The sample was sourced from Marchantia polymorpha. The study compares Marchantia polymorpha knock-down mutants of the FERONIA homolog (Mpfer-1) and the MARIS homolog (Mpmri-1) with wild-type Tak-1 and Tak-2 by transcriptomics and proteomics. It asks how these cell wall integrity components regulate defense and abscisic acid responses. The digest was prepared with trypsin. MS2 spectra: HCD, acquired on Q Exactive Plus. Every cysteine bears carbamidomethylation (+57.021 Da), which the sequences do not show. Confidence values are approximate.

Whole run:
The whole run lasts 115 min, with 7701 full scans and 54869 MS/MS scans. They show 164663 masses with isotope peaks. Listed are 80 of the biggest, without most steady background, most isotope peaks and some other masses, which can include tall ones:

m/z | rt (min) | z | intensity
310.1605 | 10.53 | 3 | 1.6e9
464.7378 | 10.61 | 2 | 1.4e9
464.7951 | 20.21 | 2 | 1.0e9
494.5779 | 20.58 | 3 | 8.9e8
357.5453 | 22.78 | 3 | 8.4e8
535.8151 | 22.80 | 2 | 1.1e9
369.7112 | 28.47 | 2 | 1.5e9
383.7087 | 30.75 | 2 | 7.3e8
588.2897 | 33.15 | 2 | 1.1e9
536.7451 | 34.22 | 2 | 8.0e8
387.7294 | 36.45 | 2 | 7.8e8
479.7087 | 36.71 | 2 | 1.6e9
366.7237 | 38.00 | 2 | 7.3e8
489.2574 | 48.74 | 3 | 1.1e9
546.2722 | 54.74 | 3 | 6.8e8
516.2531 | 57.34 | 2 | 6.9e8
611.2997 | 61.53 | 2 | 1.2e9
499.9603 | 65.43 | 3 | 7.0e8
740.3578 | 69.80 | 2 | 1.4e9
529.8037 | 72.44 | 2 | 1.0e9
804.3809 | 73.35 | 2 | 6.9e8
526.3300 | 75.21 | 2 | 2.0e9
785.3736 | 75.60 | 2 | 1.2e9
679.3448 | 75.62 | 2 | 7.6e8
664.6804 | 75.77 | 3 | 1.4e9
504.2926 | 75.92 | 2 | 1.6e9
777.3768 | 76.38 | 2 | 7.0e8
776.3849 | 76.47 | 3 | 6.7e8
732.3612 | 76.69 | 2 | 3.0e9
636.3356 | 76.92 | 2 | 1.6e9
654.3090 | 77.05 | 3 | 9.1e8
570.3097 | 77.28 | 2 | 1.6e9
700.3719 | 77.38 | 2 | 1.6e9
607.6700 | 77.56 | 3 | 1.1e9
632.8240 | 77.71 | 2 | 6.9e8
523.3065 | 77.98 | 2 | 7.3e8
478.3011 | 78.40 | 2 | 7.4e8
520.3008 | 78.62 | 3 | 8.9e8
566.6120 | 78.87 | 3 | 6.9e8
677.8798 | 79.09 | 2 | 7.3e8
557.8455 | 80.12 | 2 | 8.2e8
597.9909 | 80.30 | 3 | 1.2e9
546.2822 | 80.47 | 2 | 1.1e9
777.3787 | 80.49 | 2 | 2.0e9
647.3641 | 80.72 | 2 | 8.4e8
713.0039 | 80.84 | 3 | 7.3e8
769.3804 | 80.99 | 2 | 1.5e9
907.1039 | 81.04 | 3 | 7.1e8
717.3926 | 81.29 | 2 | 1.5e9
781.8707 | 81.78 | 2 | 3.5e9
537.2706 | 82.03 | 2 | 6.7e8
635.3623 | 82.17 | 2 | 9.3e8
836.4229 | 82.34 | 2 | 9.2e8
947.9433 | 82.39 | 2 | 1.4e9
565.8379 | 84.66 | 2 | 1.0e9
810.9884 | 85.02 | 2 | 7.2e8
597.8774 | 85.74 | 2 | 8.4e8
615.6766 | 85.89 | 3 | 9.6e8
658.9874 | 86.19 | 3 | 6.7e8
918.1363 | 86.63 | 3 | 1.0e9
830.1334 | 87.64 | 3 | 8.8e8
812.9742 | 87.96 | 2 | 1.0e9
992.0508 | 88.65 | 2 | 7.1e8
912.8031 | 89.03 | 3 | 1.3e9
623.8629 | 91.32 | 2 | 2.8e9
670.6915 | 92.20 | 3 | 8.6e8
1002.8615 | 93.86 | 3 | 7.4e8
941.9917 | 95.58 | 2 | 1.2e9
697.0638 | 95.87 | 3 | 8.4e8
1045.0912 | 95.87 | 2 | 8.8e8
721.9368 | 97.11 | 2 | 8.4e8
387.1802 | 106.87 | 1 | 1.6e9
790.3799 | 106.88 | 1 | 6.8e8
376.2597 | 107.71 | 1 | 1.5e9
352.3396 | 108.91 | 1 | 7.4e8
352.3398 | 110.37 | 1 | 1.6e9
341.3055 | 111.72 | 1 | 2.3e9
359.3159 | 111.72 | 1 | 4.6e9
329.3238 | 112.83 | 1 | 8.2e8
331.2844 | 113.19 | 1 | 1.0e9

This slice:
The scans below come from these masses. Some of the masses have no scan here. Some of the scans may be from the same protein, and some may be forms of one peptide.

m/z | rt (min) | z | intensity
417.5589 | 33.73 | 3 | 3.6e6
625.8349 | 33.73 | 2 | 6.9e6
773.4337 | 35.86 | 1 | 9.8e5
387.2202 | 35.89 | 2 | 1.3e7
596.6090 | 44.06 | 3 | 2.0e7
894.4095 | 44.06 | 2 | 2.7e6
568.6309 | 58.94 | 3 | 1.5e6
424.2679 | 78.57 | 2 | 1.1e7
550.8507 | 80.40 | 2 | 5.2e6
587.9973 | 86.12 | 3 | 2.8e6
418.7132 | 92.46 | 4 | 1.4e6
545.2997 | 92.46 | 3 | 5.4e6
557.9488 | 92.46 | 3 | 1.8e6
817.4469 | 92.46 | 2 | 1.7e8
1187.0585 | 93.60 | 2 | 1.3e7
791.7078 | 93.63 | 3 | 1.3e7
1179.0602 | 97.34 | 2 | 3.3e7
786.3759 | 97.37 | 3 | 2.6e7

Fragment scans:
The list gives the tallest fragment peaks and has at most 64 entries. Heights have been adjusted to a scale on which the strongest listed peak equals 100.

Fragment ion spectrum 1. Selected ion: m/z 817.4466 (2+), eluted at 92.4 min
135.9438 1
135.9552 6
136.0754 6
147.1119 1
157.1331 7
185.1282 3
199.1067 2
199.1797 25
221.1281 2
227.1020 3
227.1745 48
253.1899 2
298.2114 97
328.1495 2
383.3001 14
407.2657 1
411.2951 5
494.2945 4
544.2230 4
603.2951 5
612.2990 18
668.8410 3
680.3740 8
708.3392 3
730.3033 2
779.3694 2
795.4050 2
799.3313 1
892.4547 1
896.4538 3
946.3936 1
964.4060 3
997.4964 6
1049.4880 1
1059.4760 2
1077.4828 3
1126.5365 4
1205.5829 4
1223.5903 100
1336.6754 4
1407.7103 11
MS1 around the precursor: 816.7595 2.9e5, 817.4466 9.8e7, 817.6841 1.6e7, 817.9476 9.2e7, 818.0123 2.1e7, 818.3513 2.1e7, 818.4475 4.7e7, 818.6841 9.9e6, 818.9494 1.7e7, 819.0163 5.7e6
Shortlist:
1. IIAIPETTDWSFLK | 99%
Source protein: glutathione transferase (AXG93_2752s2040, A0A176VTQ0)
Marked peaks:
y1	147.1119
IA-CO internal	157.1331
IA internal	185.1282
PE-CO internal	199.1067
a2	199.1797
PE internal	227.1020
b2	227.1745
b3	298.2114
PET internal	328.1495
a4	383.3001
y3	407.2657
b4	411.2951
y4	494.2945
PETTD internal	544.2230
y10-H2O^2	603.2951
y10^2	612.2990
y11^2	668.8410
y5	680.3740
PETTDW internal	730.3033
y6	795.4050
y7	896.4538
y8	997.4964
y9	1126.5365
y10-H2O	1205.5829
y10	1223.5903
y11	1336.6754
y12	1407.7103

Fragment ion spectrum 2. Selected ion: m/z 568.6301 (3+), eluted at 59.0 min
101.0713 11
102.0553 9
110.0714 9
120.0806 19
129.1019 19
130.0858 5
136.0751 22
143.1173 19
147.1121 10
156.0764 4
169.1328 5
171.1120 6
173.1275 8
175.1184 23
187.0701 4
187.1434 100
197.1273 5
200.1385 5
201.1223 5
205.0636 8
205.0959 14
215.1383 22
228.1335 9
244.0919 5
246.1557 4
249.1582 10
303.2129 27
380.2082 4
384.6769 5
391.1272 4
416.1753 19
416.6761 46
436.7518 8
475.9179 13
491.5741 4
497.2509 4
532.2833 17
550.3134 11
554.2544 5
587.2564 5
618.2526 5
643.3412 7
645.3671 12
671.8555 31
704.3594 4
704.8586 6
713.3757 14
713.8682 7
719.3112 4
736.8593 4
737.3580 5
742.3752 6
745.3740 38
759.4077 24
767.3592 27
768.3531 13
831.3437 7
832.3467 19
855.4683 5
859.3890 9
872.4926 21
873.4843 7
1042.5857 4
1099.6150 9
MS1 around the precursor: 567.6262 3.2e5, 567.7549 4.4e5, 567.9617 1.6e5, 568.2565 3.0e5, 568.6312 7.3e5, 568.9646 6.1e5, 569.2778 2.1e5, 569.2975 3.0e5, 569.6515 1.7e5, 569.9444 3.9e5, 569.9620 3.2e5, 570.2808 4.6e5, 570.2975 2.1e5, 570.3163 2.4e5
Shortlist:
1. TLM[Oxidation]GGEGGILNINDKR | 99%
Source protein: NEDD8-activating enzyme E1 catalytic subunit (AXG93_1054s1560, A0A176WMK0)
Marked peaks:
imm E	102.0553
GI-CO internal	143.1173
GI internal	171.1120
y1	175.1184
GE internal	187.0701
a2	187.1434
b2-H2O	197.1273
LN-CO internal	200.1385
M[Oxidation]G internal	205.0636
b2	215.1383
LN internal	228.1335
GGE internal	244.0919
y2	303.2129
y6^2	380.2082
M[Oxidation]GGE internal	391.1272
y7^2	436.7518
y14^3	497.2509
y4	532.2833
y10^2	550.3134
y12^2	643.3412
y5	645.3671
y13^2	671.8555
y14-CH4SO^2	713.3757
y14-NH3^2	736.8593
y14-NH3^2 iso1	737.3580
y6-NH3	742.3752
y14^2	745.3740
y6	759.4077
y7-NH3	855.4683
y7	872.4926
y10	1099.6150

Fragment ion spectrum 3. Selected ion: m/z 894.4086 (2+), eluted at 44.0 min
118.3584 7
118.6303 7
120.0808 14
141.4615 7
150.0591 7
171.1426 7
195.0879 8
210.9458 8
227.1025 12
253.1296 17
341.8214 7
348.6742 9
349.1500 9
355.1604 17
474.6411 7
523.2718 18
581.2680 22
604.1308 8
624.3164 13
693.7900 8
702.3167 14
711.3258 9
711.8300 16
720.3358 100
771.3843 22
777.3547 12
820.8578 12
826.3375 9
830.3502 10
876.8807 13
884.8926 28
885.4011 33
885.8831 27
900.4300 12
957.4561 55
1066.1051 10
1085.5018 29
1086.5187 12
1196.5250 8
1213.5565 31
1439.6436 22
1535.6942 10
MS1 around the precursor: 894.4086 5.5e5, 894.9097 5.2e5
Shortlist:
1. FSNPEQQGEFTNRPH | 99%
Source protein: glutathione transferase (AXG93_2752s2040, A0A176VTQ0)
Marked peaks:
imm F	120.0808
PE internal	227.1025
y2	253.1296
b3	349.1500
PEQ internal	355.1604
y4	523.2718
y5	624.3164
y12-H2O^2	711.3258
y12-NH3^2	711.8300
y12^2	720.3358
y6	771.3843
y13^2	777.3547
precursor-H2O^2	885.4011
precursor-NH3^2	885.8831
y7	900.4300
y8	957.4561
y9	1085.5018
y10-NH3	1196.5250
y10	1213.5565
y12	1439.6436
b13	1535.6942

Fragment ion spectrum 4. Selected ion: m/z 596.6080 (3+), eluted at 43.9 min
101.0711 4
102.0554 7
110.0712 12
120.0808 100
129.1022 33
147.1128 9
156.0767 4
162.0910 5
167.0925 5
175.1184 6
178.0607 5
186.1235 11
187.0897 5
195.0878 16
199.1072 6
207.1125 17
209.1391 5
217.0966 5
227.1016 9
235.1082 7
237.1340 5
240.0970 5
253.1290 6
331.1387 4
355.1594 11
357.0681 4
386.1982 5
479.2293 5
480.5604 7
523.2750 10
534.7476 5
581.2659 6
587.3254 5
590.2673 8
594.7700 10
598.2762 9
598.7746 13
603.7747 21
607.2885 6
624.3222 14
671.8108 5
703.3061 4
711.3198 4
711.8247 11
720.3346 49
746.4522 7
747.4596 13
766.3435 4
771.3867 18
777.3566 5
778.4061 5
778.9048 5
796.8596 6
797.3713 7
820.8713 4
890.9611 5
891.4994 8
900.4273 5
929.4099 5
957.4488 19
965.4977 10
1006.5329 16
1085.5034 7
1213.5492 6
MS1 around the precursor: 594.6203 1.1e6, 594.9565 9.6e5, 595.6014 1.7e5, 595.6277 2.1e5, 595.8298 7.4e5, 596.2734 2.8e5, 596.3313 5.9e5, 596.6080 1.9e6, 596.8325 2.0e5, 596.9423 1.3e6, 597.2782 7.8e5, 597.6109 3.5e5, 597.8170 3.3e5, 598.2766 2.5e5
Same neutral mass as scan 3, in a different charge state and at about the same time. Recurring here: scan 3's y4, y5, y6, y7, y8, y9, y12^2 and y13^2.
Shortlist:
1. FSNPEQQGEFTNRPH | 99%
Source protein: glutathione transferase (AXG93_2752s2040, A0A176VTQ0)
Marked peaks:
imm Q	101.0711
imm E	102.0554
imm H	110.0712
imm F	120.0808
y1	156.0767
PE-CO internal	199.1072
a2	207.1125
b2-H2O	217.0966
PE internal	227.1016
b2	235.1082
y2	253.1290
b3-H2O	331.1387
PEQ internal	355.1594
y6^2	386.1982
y8^2	479.2293
y12^3	480.5604
y4	523.2750
y9-NH3^2	534.7476
y10-H2O^2	598.2762
y10-NH3^2	598.7746
y10^2	607.2885
y5	624.3222
y11^2	671.8108
b6	703.3061
y12-H2O^2	711.3198
y12-NH3^2	711.8247
y12^2	720.3346
y6	771.3867
y13^2	777.3566
y14^2	820.8713
y7	900.4273
y8	957.4488
y9	1085.5034

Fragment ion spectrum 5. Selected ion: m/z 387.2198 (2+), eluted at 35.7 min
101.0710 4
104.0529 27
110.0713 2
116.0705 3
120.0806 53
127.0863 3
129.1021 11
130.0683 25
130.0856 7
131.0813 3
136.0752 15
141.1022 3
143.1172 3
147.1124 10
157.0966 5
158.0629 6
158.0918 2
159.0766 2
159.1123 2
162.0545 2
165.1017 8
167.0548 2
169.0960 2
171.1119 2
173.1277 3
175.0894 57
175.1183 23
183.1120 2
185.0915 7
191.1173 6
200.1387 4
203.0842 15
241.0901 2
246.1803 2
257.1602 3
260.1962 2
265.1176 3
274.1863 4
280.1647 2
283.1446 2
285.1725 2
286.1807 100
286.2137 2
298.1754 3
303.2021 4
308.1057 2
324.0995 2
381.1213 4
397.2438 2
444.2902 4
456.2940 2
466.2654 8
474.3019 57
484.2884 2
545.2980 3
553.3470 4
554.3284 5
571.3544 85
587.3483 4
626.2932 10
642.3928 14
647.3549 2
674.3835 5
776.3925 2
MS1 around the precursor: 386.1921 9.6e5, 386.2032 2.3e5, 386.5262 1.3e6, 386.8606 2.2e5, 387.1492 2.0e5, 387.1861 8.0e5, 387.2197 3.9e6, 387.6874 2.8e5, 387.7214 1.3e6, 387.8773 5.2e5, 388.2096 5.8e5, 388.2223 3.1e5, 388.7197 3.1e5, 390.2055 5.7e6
Shortlist:
1. MAPSLVR | 99%
Source protein: NADH:ubiquinone oxidoreductase-like 20kDa subunit domain-containing protein (Mp_zg00990, A0A679DYI6)
Marked peaks:
imm M	104.0529
AP-CO internal	141.1022
PS-CO internal	157.0966
y1-NH3	158.0918
AP internal	169.0960
a2	175.0894
y1	175.1183
PS internal	185.0915
b2	203.0842
y2-NH3	257.1602
y2	274.1863
PSL-H2O internal	280.1647
y5^2	286.1807
PSL internal	298.1754
PSLV internal	397.2438
y4-H2O	456.2940
y4	474.3019
y5-H2O	553.3470
y5-NH3	554.3284
y5	571.3544
y6	642.3928

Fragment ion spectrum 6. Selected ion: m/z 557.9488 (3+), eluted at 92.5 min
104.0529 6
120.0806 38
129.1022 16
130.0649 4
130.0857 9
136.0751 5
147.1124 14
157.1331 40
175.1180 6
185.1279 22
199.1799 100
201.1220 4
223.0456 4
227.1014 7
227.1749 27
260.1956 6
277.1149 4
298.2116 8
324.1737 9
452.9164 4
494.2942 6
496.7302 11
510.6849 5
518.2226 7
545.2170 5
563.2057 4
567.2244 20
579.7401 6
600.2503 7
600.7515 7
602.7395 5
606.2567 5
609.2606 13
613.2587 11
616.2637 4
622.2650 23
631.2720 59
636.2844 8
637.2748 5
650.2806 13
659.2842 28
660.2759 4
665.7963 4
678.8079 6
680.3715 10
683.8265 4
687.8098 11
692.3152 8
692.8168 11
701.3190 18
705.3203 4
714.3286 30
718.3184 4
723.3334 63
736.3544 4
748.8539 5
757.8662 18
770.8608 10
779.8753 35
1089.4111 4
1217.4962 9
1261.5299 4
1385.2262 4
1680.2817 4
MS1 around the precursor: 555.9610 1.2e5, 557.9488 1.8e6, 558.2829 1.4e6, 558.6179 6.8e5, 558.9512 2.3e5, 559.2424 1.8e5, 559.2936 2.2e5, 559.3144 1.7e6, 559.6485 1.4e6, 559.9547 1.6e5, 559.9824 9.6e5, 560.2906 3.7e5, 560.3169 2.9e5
Compared with scan 1, this peptide measures about 37.95 Da heavier. The peaks in common include that scan's b2, b3, y1, y4 and y5. Shifted by that mass, divided by the ion's charge: scan 1's y10 to 1261.5299, y10^2 to 631.2720, y11^2 to 687.8098.
Shortlist:
1. IIAIPETTDWSFLK, carrying a calcium ion in place of two protons (+37.947 Da) at an undetermined site | 90%
Source protein: glutathione transferase (AXG93_2752s2040, A0A176VTQ0)
Marked peaks:
imm F	120.0806
y1-H2O	129.1022
y1-NH3	130.0857
y1	147.1124
IA-CO internal	157.1331
IA internal	185.1279
a2	199.1799
PE internal	227.1014
b2	227.1749
y2	260.1956
b3	298.2116
y4	494.2942
y8^2	518.2226
y10-H2O^2	622.2650
y10^2	631.2720
y11-H2O^2	678.8079
y5	680.3715
y11^2	687.8098
y12-H2O^2	714.3286
y12^2	723.3334
y13-H2O^2	770.8608
y13^2	779.8753
y10	1261.5299

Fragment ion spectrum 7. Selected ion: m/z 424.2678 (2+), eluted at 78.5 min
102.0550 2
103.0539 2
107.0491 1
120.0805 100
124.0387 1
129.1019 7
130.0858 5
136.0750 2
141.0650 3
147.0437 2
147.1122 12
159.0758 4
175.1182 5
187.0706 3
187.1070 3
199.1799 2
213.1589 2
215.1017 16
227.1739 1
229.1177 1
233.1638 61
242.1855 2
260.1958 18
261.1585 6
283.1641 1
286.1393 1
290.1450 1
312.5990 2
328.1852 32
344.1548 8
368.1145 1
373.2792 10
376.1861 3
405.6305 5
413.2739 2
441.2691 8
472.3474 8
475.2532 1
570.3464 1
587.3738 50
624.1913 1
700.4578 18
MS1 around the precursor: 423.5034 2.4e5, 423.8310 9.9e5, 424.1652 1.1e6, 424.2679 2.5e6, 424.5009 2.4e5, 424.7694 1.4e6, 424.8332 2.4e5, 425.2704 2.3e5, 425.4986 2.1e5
Shortlist:
1. FIDVLLK | 99%
Source protein: NEDD8-activating enzyme E1 catalytic subunit (AXG93_1054s1560, A0A176WMK0)
Marked peaks:
imm F	120.0805
y1-H2O	129.1019
y1-NH3	130.0858
y1	147.1122
DV-CO internal	187.1070
LL-CO internal	199.1799
VL internal	213.1589
DV internal	215.1017
LL internal	227.1739
ID internal	229.1177
a2	233.1638
y2-H2O	242.1855
y2	260.1958
b2	261.1585
IDV internal	328.1852
y3	373.2792
b3	376.1861
IDVL internal	441.2691
y4	472.3474
b4	475.2532
y5-NH3	570.3464
y5	587.3738
y6	700.4578

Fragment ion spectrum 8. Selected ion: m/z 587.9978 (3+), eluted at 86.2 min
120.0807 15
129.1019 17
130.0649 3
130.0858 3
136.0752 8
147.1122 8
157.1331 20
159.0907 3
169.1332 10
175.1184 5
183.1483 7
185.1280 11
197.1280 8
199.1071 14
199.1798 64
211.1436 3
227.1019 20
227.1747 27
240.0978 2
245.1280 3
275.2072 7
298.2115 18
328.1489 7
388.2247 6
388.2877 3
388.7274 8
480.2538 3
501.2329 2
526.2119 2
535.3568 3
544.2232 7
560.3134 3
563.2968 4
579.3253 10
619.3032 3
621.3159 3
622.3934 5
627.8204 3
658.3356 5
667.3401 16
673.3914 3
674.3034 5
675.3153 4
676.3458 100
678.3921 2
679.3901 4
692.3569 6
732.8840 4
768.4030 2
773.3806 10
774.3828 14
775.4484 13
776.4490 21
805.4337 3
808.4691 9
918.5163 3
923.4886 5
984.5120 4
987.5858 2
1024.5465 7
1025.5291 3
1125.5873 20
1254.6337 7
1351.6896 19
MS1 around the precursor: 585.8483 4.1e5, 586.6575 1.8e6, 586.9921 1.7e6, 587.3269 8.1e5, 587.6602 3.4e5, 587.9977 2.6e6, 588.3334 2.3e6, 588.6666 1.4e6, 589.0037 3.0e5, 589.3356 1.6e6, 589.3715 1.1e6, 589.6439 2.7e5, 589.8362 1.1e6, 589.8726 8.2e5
Relative to scan 1, the neutral mass is about 128.09 Da heavier. Shared peaks include scan 1's b2, b3 and y1. Moved by the same mass: scan 1's y3 to 535.3568 (y4 here), y4 to 622.3934 (y5 here), y5 to 808.4691 (y6 here), y6 to 923.4886 (y7 here), y7 to 1024.5465 (y8 here).
Shortlist:
1. IIAIPETTDWSFLKK | 99%
Source protein: glutathione transferase (AXG93_2752s2040, A0A176VTQ0)
Marked peaks:
imm F	120.0807
y1-H2O	129.1019
y1-NH3	130.0858
y1	147.1122
IA-CO internal	157.1331
imm W	159.0907
IP-CO internal	183.1483
IA internal	185.1280
PE-CO internal	199.1071
a2	199.1798
IP internal	211.1436
PE internal	227.1019
b2	227.1747
y2	275.2072
b3	298.2115
PET internal	328.1489
y3	388.2877
y4	535.3568
PETTD internal	544.2232
y9^2	563.2968
y10-NH3^2	619.3032
y5	622.3934
y10^2	627.8204
y11-H2O^2	667.3401
y11^2	676.3458
y12^2	732.8840
y13^2	768.4030
y6	808.4691
y7	923.4886
y8	1024.5465
y9	1125.5873
y10	1254.6337
y11	1351.6896
Another precursor seems to contribute: KDPEGFVPIPVVASFR, charge 3, m/z 586.66; its peaks: y1 175.1184, y4 480.2538, y5 579.3253, y6 678.3921, b7 773.3806, y7 775.4484

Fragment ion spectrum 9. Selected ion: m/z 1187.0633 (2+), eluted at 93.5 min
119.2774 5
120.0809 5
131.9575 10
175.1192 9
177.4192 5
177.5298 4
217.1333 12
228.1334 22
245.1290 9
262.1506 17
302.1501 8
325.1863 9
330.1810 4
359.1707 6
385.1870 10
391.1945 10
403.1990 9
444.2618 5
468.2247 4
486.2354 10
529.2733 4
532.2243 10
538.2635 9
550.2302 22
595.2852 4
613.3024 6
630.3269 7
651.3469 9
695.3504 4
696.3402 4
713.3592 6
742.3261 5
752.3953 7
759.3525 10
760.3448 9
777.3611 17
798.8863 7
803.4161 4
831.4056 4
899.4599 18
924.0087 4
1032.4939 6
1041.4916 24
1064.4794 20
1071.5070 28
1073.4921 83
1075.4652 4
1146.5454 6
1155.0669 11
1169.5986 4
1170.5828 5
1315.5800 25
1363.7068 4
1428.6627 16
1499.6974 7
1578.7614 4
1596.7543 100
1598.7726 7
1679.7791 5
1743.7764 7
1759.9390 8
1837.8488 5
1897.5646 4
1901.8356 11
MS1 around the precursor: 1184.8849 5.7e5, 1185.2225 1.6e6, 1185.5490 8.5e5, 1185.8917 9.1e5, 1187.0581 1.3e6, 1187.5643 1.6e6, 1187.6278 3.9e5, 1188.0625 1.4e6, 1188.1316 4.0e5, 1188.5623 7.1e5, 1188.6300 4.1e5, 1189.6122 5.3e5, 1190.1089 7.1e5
Shortlist:
1. LNPFGTM[Oxidation]PALEDGDFTLFESR | 90%
Source protein: glutathione transferase (AXG93_2752s2040, A0A176VTQ0)
Marked peaks:
imm F	120.0809
y1	175.1192
b2	228.1334
y2-NH3	245.1290
y2	262.1506
PFG internal	302.1501
b3	325.1863
NPF internal	359.1707
y3	391.1945
PFGT internal	403.1990
b5	529.2733
y4	538.2635
PFGTM[Oxidation] internal	550.2302
b6-NH3	613.3024
b6	630.3269
y5	651.3469
b7-CH4SO	713.3592
y6	752.3953
b7-H2O	759.3525
b7-NH3	760.3448
b7	777.3611
y14^2	798.8863
y7	899.4599
b10-NH3	1041.4916
y19-H2O^2	1064.4794
y9	1071.5070
y19^2	1073.4921
y11	1315.5800
y12	1428.6627
y13	1499.6974
y14-H2O	1578.7614
y14	1596.7543
y15-CH4SO	1679.7791
y15	1743.7764
y17-CH4SO	1837.8488
y17	1901.8356

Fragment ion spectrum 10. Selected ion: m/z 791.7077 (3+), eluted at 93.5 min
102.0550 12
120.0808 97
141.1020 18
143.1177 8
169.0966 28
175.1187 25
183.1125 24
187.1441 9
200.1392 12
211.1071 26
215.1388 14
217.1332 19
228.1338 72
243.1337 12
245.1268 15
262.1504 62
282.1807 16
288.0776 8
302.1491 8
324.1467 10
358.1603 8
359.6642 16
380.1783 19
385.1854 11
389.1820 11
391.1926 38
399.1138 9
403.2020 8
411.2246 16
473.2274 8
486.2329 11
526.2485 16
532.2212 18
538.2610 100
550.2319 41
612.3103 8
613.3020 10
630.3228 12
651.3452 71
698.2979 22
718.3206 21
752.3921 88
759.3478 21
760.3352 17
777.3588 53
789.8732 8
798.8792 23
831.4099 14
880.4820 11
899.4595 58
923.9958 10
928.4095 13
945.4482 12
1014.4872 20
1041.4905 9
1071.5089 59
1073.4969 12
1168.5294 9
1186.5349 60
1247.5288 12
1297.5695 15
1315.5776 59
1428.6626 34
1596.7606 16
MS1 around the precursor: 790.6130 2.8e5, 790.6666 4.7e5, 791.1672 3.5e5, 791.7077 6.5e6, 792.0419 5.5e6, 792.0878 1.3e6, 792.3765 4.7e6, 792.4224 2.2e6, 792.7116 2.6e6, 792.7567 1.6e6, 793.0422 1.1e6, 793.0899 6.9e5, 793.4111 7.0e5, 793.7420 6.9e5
Same neutral mass as scan 9, in a different charge state and at about the same time. Recurring here: scan 9's y6, y7, y9, y11, y12, y14, y14^2 and y19^2.
Shortlist:
1. LNPFGTM[Oxidation]PALEDGDFTLFESR | 99%
Source protein: glutathione transferase (AXG93_2752s2040, A0A176VTQ0)
Marked peaks:
imm E	102.0550
imm F	120.0808
PA-CO internal	141.1020
PA internal	169.0966
y1	175.1187
TL-CO internal	187.1441
a2	200.1392
b2-NH3	211.1071
TL internal	215.1388
b2	228.1338
LE internal	243.1337
y2-NH3	245.1268
y2	262.1504
PAL internal	282.1807
PFG internal	302.1491
LED internal	358.1603
y3	391.1926
PALE internal	411.2246
PALED internal	526.2485
y4	538.2610
PFGTM[Oxidation] internal	550.2319
b6-H2O	612.3103
b6-NH3	613.3020
b6	630.3228
y5	651.3452
y6	752.3921
b7-H2O	759.3478
b7-NH3	760.3352
b7	777.3588
y14-H2O^2	789.8732
y14^2	798.8792
y7	899.4595
b9	945.4482
y8	1014.4872
y19-CH4SO^2	1041.4905
y9	1071.5089
y19^2	1073.4969
y10-H2O	1168.5294
y10	1186.5349
y11-H2O	1297.5695
y11	1315.5776
y12	1428.6626
y14	1596.7606

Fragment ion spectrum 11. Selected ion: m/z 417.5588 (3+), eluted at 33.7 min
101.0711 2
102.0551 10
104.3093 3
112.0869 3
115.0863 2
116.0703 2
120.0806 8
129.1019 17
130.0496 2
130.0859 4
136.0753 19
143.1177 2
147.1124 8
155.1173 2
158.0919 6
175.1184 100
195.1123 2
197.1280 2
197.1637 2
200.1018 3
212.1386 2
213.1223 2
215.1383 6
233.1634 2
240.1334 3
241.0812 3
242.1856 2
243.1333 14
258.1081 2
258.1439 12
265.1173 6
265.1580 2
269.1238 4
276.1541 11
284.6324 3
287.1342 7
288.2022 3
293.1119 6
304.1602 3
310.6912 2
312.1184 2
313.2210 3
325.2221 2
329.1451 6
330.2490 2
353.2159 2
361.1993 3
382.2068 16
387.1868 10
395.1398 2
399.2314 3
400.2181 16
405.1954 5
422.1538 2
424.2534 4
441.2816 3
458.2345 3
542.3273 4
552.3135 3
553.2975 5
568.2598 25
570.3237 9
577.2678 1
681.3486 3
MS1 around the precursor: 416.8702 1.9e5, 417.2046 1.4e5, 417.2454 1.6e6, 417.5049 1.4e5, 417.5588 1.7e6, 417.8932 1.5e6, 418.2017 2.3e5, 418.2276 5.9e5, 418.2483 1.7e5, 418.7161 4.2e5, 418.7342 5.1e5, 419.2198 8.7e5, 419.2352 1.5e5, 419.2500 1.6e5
Shortlist:
1. KIAQEIYEEK | 99%
Source protein: NADH:ubiquinone oxidoreductase-like 20kDa subunit domain-containing protein (Mp_zg00990, A0A679DYI6)
Marked peaks:
imm Q	101.0711
imm E	102.0551
y1-H2O	129.1019
y1-NH3	130.0859
imm Y	136.0753
y1	147.1124
b4-H2O^2	212.1386
b2	242.1856
y2-H2O	258.1439
y2	276.1541
y4^2	284.6324
b3	313.2210
AQE internal	329.1451
y3-H2O	387.1868
y3	405.1954
YEE internal	422.1538
b4-NH3	424.2534
b4	441.2816
a5	542.3273
b5-H2O	552.3135
b5-NH3	553.2975
y4	568.2598
b5	570.3237
y5	681.3486

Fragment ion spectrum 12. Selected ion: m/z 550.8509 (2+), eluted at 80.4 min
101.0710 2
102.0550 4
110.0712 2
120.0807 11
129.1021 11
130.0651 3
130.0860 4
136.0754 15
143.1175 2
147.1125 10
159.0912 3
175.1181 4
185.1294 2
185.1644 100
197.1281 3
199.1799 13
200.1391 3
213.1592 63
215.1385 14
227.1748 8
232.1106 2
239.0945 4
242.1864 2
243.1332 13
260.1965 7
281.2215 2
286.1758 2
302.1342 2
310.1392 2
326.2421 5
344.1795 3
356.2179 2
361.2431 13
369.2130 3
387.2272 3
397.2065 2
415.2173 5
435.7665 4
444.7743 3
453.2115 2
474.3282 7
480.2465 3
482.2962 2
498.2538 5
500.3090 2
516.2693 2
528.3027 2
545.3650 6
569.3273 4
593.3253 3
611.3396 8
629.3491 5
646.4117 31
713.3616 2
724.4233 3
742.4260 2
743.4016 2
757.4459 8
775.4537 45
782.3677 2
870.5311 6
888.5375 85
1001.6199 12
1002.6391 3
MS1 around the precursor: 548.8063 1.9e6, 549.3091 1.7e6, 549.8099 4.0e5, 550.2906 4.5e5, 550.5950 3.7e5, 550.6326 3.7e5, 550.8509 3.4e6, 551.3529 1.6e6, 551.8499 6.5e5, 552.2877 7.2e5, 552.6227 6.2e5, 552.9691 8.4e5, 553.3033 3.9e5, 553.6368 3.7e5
Shortlist:
1. VLLETALTLK | 99%
Source protein: NADH:ubiquinone oxidoreductase-like 20kDa subunit domain-containing protein (Mp_zg00990, A0A679DYI6)
Marked peaks:
imm E	102.0550
y1-H2O	129.1021
y1-NH3	130.0860
y1	147.1125
AL internal	185.1294
a2	185.1644
LT-H2O internal	197.1281
LL-CO internal	199.1799
b2	213.1592
LT internal	215.1385
LL internal	227.1748
y2-H2O	242.1864
LE internal	243.1332
y2	260.1965
TAL internal	286.1758
ETA internal	302.1342
b3	326.2421
LET internal	344.1795
LLE internal	356.2179
y3	361.2431
LETA internal	415.2173
y8-H2O^2	435.7665
y8^2	444.7743
y4	474.3282
y5	545.3650
y6	646.4117
y7-H2O	757.4459
y7	775.4537
y8-H2O	870.5311
y8	888.5375
y9	1001.6199

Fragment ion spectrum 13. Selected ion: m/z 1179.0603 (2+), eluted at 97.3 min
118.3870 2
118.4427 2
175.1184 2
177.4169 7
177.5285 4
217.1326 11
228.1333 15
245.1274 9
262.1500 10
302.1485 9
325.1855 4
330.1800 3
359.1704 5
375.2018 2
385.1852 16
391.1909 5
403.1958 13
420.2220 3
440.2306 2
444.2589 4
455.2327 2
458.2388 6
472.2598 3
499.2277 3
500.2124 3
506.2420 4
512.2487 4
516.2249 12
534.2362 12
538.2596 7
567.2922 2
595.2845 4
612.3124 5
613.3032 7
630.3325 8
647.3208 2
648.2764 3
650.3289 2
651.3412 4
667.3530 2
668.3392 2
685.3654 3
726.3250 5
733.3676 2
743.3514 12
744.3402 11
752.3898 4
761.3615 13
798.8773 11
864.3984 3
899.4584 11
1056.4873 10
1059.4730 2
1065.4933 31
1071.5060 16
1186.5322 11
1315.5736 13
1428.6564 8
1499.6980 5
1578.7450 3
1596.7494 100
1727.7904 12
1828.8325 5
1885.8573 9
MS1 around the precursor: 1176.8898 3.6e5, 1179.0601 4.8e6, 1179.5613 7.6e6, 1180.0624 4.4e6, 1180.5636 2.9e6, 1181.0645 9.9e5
Compared with scan 10, this peptide measures about 16.00 Da lighter. The peaks in common include scan 10's y6, y7, y9, y10, y11, y12, y14 and y14^2. Shifted by that mass, divided by the ion's charge: scan 10's b7 to 761.3615, y19^2 to 1065.4933.
Shortlist:
1. LNPFGTMPALEDGDFTLFESR | 99%
Source protein: glutathione transferase (AXG93_2752s2040, A0A176VTQ0)
Marked peaks:
y1	175.1184
PF-CO internal	217.1326
b2	228.1333
PF internal	245.1274
y2	262.1500
PFG internal	302.1485
b3	325.1855
NPF internal	359.1704
y3	391.1909
PFGT internal	403.1958
b5-NH3	512.2487
PFGTM internal	534.2362
y4	538.2596
b6-H2O	612.3124
y5	651.3412
a7	733.3676
b7-H2O	743.3514
b7-NH3	744.3402
y6	752.3898
b7	761.3615
y14^2	798.8773
y15^2	864.3984
y7	899.4584
y19-H2O^2	1056.4873
y19^2	1065.4933
y9	1071.5060
y10	1186.5322
y11	1315.5736
y12	1428.6564
y13	1499.6980
y14-H2O	1578.7450
y14	1596.7494
y15	1727.7904
y16	1828.8325
y17	1885.8573

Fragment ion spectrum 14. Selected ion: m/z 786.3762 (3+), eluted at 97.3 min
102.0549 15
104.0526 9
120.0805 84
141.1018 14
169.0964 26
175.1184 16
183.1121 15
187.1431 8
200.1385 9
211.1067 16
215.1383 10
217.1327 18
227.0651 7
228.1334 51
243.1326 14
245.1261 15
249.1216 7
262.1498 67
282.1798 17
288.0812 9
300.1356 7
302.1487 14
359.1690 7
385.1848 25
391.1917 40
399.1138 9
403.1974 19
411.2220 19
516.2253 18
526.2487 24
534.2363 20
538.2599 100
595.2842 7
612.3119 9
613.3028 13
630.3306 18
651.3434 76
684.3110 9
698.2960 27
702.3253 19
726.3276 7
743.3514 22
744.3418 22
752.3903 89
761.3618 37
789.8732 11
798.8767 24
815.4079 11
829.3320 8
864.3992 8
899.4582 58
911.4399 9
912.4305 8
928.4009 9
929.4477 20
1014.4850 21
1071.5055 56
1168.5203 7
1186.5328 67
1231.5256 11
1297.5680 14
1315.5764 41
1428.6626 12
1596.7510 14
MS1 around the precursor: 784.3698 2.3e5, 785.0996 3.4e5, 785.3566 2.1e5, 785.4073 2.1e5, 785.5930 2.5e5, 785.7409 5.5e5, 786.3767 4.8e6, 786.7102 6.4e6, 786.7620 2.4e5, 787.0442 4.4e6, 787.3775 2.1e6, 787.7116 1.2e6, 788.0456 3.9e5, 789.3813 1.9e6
Same neutral mass as scan 13, in a different charge state and at about the same time. The peaks in common include scan 13's y7, y9, y10, y11, y12, y14, y14^2 and y15^2.
Shortlist:
1. LNPFGTMPALEDGDFTLFESR | 99%
Source protein: glutathione transferase (AXG93_2752s2040, A0A176VTQ0)
Marked peaks:
imm E	102.0549
imm M	104.0526
imm F	120.0805
PA-CO internal	141.1018
PA internal	169.0964
y1	175.1184
TL-CO internal	187.1431
a2	200.1385
b2-NH3	211.1067
TL internal	215.1383
b2	228.1334
LE internal	243.1326
y2-NH3	245.1261
FT internal	249.1216
y2	262.1498
PAL internal	282.1798
DGD internal	288.0812
MPA internal	300.1356
PFG internal	302.1487
NPF internal	359.1690
y3	391.1917
PFGT internal	403.1974
PALE internal	411.2220
PALED internal	526.2487
PFGTM internal	534.2363
y4	538.2599
b6-H2O	612.3119
y5	651.3434
b7-H2O	743.3514
b7-NH3	744.3418
y6	752.3903
b7	761.3618
y14-H2O^2	789.8732
y14^2	798.8767
y15^2	864.3992
y7	899.4582
b9-H2O	911.4399
b9-NH3	912.4305
b9	929.4477
y8	1014.4850
y9	1071.5055
y10-H2O	1168.5203
y10	1186.5328
y11-H2O	1297.5680
y11	1315.5764
y12	1428.6626
y14	1596.7510

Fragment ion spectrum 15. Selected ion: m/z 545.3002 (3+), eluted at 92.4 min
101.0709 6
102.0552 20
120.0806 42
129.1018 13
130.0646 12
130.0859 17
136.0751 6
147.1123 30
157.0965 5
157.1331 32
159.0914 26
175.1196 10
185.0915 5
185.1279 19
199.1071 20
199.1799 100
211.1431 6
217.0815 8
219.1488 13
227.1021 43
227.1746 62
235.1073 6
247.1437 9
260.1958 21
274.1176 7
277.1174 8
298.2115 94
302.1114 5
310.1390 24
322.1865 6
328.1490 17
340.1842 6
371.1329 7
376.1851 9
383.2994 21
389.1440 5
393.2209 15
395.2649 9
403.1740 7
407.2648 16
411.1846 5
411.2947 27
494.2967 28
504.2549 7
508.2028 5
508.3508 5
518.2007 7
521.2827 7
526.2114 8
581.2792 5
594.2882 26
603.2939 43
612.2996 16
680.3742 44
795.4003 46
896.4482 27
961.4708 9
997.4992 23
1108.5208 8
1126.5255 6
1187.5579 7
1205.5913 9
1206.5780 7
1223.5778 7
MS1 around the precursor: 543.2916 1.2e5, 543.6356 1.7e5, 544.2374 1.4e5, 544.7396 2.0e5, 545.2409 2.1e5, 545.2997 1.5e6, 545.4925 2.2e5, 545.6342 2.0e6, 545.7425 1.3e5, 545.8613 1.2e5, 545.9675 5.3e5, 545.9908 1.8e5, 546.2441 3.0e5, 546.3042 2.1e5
The same neutral mass as scan 1, in a different charge state and at about the same time. The peaks in common include scan 1's y1, y3, y4, y5, y6, y7, y8 and y10^2.
Shortlist:
1. IIAIPETTDWSFLK | 99%
Source protein: glutathione transferase (AXG93_2752s2040, A0A176VTQ0)
Marked peaks:
imm E	102.0552
imm F	120.0806
y1-H2O	129.1018
y1-NH3	130.0859
y1	147.1123
IA-CO internal	157.1331
imm W	159.0914
IA internal	185.1279
PE-CO internal	199.1071
a2	199.1799
IP internal	211.1431
TD internal	217.0815
PE internal	227.1021
b2	227.1746
SF internal	235.1073
y2	260.1958
WS internal	274.1176
b3	298.2115
DW internal	302.1114
PET-H2O internal	310.1390
PET internal	328.1490
IPE internal	340.1842
DWS-H2O internal	371.1329
a4	383.2994
DWS internal	389.1440
IAIP internal	395.2649
y3	407.2648
b4	411.2947
y4	494.2967
b5	508.3508
y10-H2O^2	603.2939
y10^2	612.2996
y5	680.3742
y6	795.4003
y7	896.4482
y8	997.4992
y9-H2O	1108.5208

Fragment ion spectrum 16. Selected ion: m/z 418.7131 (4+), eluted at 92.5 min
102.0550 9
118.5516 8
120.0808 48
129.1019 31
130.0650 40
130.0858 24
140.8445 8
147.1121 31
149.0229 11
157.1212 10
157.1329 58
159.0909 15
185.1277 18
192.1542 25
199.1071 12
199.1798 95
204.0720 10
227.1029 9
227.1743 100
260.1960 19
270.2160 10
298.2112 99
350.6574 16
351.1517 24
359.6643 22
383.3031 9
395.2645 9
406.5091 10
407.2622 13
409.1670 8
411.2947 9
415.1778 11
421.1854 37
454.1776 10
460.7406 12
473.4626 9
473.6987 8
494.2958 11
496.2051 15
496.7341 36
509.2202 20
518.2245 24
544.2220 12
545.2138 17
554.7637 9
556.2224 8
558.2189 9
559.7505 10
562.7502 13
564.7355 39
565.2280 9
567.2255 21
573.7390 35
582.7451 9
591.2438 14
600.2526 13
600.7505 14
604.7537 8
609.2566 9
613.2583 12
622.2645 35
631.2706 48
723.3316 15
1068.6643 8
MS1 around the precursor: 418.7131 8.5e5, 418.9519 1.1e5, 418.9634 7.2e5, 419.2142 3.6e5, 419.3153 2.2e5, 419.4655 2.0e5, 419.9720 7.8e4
Same neutral mass as scan 6, in a different charge state and at about the same time. Recurring here: scan 6's b2, b3, y1, y2, y4, y8^2, y10^2 and y12^2.
Shortlist:
1. IIAIPETTDWSFLK and a calcium ion in place of two protons (+37.947 Da), position not fixed by the fragments | 90%
Source protein: glutathione transferase (AXG93_2752s2040, A0A176VTQ0)
Marked peaks:
imm E	102.0550
imm F	120.0808
y1-H2O	129.1019
y1-NH3	130.0858
y1	147.1121
IA-CO internal	157.1329
imm W	159.0909
IA internal	185.1277
PE-CO internal	199.1071
a2	199.1798
PE internal	227.1029
b2	227.1743
y2	260.1960
a3	270.2160
b3	298.2112
a4	383.3031
IAIP internal	395.2645
y3	407.2622
b4	411.2947
WSF internal	421.1854
y4	494.2958
y8-H2O^2	509.2202
y8^2	518.2245
y9-H2O^2	573.7390
y9^2	582.7451
y10-H2O^2	622.2645
y10^2	631.2706
y12^2	723.3316

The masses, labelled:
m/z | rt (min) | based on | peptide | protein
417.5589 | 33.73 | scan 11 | KIAQEIYEEK | NADH:ubiquinone oxidoreductase-like 20kDa subunit domain-containing protein (A0A679DYI6)
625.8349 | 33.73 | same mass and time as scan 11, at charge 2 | KIAQEIYEEK | NADH:ubiquinone oxidoreductase-like 20kDa subunit domain-containing protein (A0A679DYI6)
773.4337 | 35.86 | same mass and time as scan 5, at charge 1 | MAPSLVR | NADH:ubiquinone oxidoreductase-like 20kDa subunit domain-containing protein (A0A679DYI6)
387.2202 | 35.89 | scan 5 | MAPSLVR | NADH:ubiquinone oxidoreductase-like 20kDa subunit domain-containing protein (A0A679DYI6)
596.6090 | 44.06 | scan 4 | FSNPEQQGEFTNRPH | glutathione transferase (A0A176VTQ0)
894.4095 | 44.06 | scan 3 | FSNPEQQGEFTNRPH | glutathione transferase (A0A176VTQ0)
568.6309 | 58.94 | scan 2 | TLM[Oxidation]GGEGGILNINDKR | NEDD8-activating enzyme E1 catalytic subunit (A0A176WMK0)
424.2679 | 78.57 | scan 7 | FIDVLLK | NEDD8-activating enzyme E1 catalytic subunit (A0A176WMK0)
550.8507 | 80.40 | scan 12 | VLLETALTLK | NADH:ubiquinone oxidoreductase-like 20kDa subunit domain-containing protein (A0A679DYI6)
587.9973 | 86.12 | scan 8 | IIAIPETTDWSFLKK | glutathione transferase (A0A176VTQ0)
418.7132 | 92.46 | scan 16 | IIAIPETTDWSFLK with a calcium ion in place of two protons (+37.947 Da) (unlocalised) | glutathione transferase (A0A176VTQ0)
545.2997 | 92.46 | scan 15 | IIAIPETTDWSFLK | glutathione transferase (A0A176VTQ0)
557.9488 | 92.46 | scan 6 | IIAIPETTDWSFLK, carrying a calcium ion in place of two protons (+37.947 Da) at an undetermined site | glutathione transferase (A0A176VTQ0)
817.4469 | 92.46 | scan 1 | IIAIPETTDWSFLK | glutathione transferase (A0A176VTQ0)
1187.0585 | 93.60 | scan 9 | LNPFGTM[Oxidation]PALEDGDFTLFESR | glutathione transferase (A0A176VTQ0)
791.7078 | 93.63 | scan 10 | LNPFGTM[Oxidation]PALEDGDFTLFESR | glutathione transferase (A0A176VTQ0)
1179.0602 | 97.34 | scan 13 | LNPFGTMPALEDGDFTLFESR | glutathione transferase (A0A176VTQ0)
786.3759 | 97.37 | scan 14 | LNPFGTMPALEDGDFTLFESR | glutathione transferase (A0A176VTQ0)

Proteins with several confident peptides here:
- Scans 1, 3, 4, 6, 8, 9, 10, 13, 14, 15 and 16: 4 peptides of glutathione transferase (AXG93_2752s2040, A0A176VTQ0). These scans cover residues 47-67, 176-190 and 207-221 of its 222 residues.
- Scans 2 and 7: 2 peptides of NEDD8-activating enzyme E1 catalytic subunit (AXG93_1054s1560, A0A176WMK0). These scans cover residues 421-427 and 469-484 of its 508 residues.
- Scans 5, 11 and 12: 3 peptides of NADH:ubiquinone oxidoreductase-like 20kDa subunit domain-containing protein (Mp_zg00990, A0A679DYI6). These scans cover residues 114-120, 185-194 and 236-245 of its 252 residues.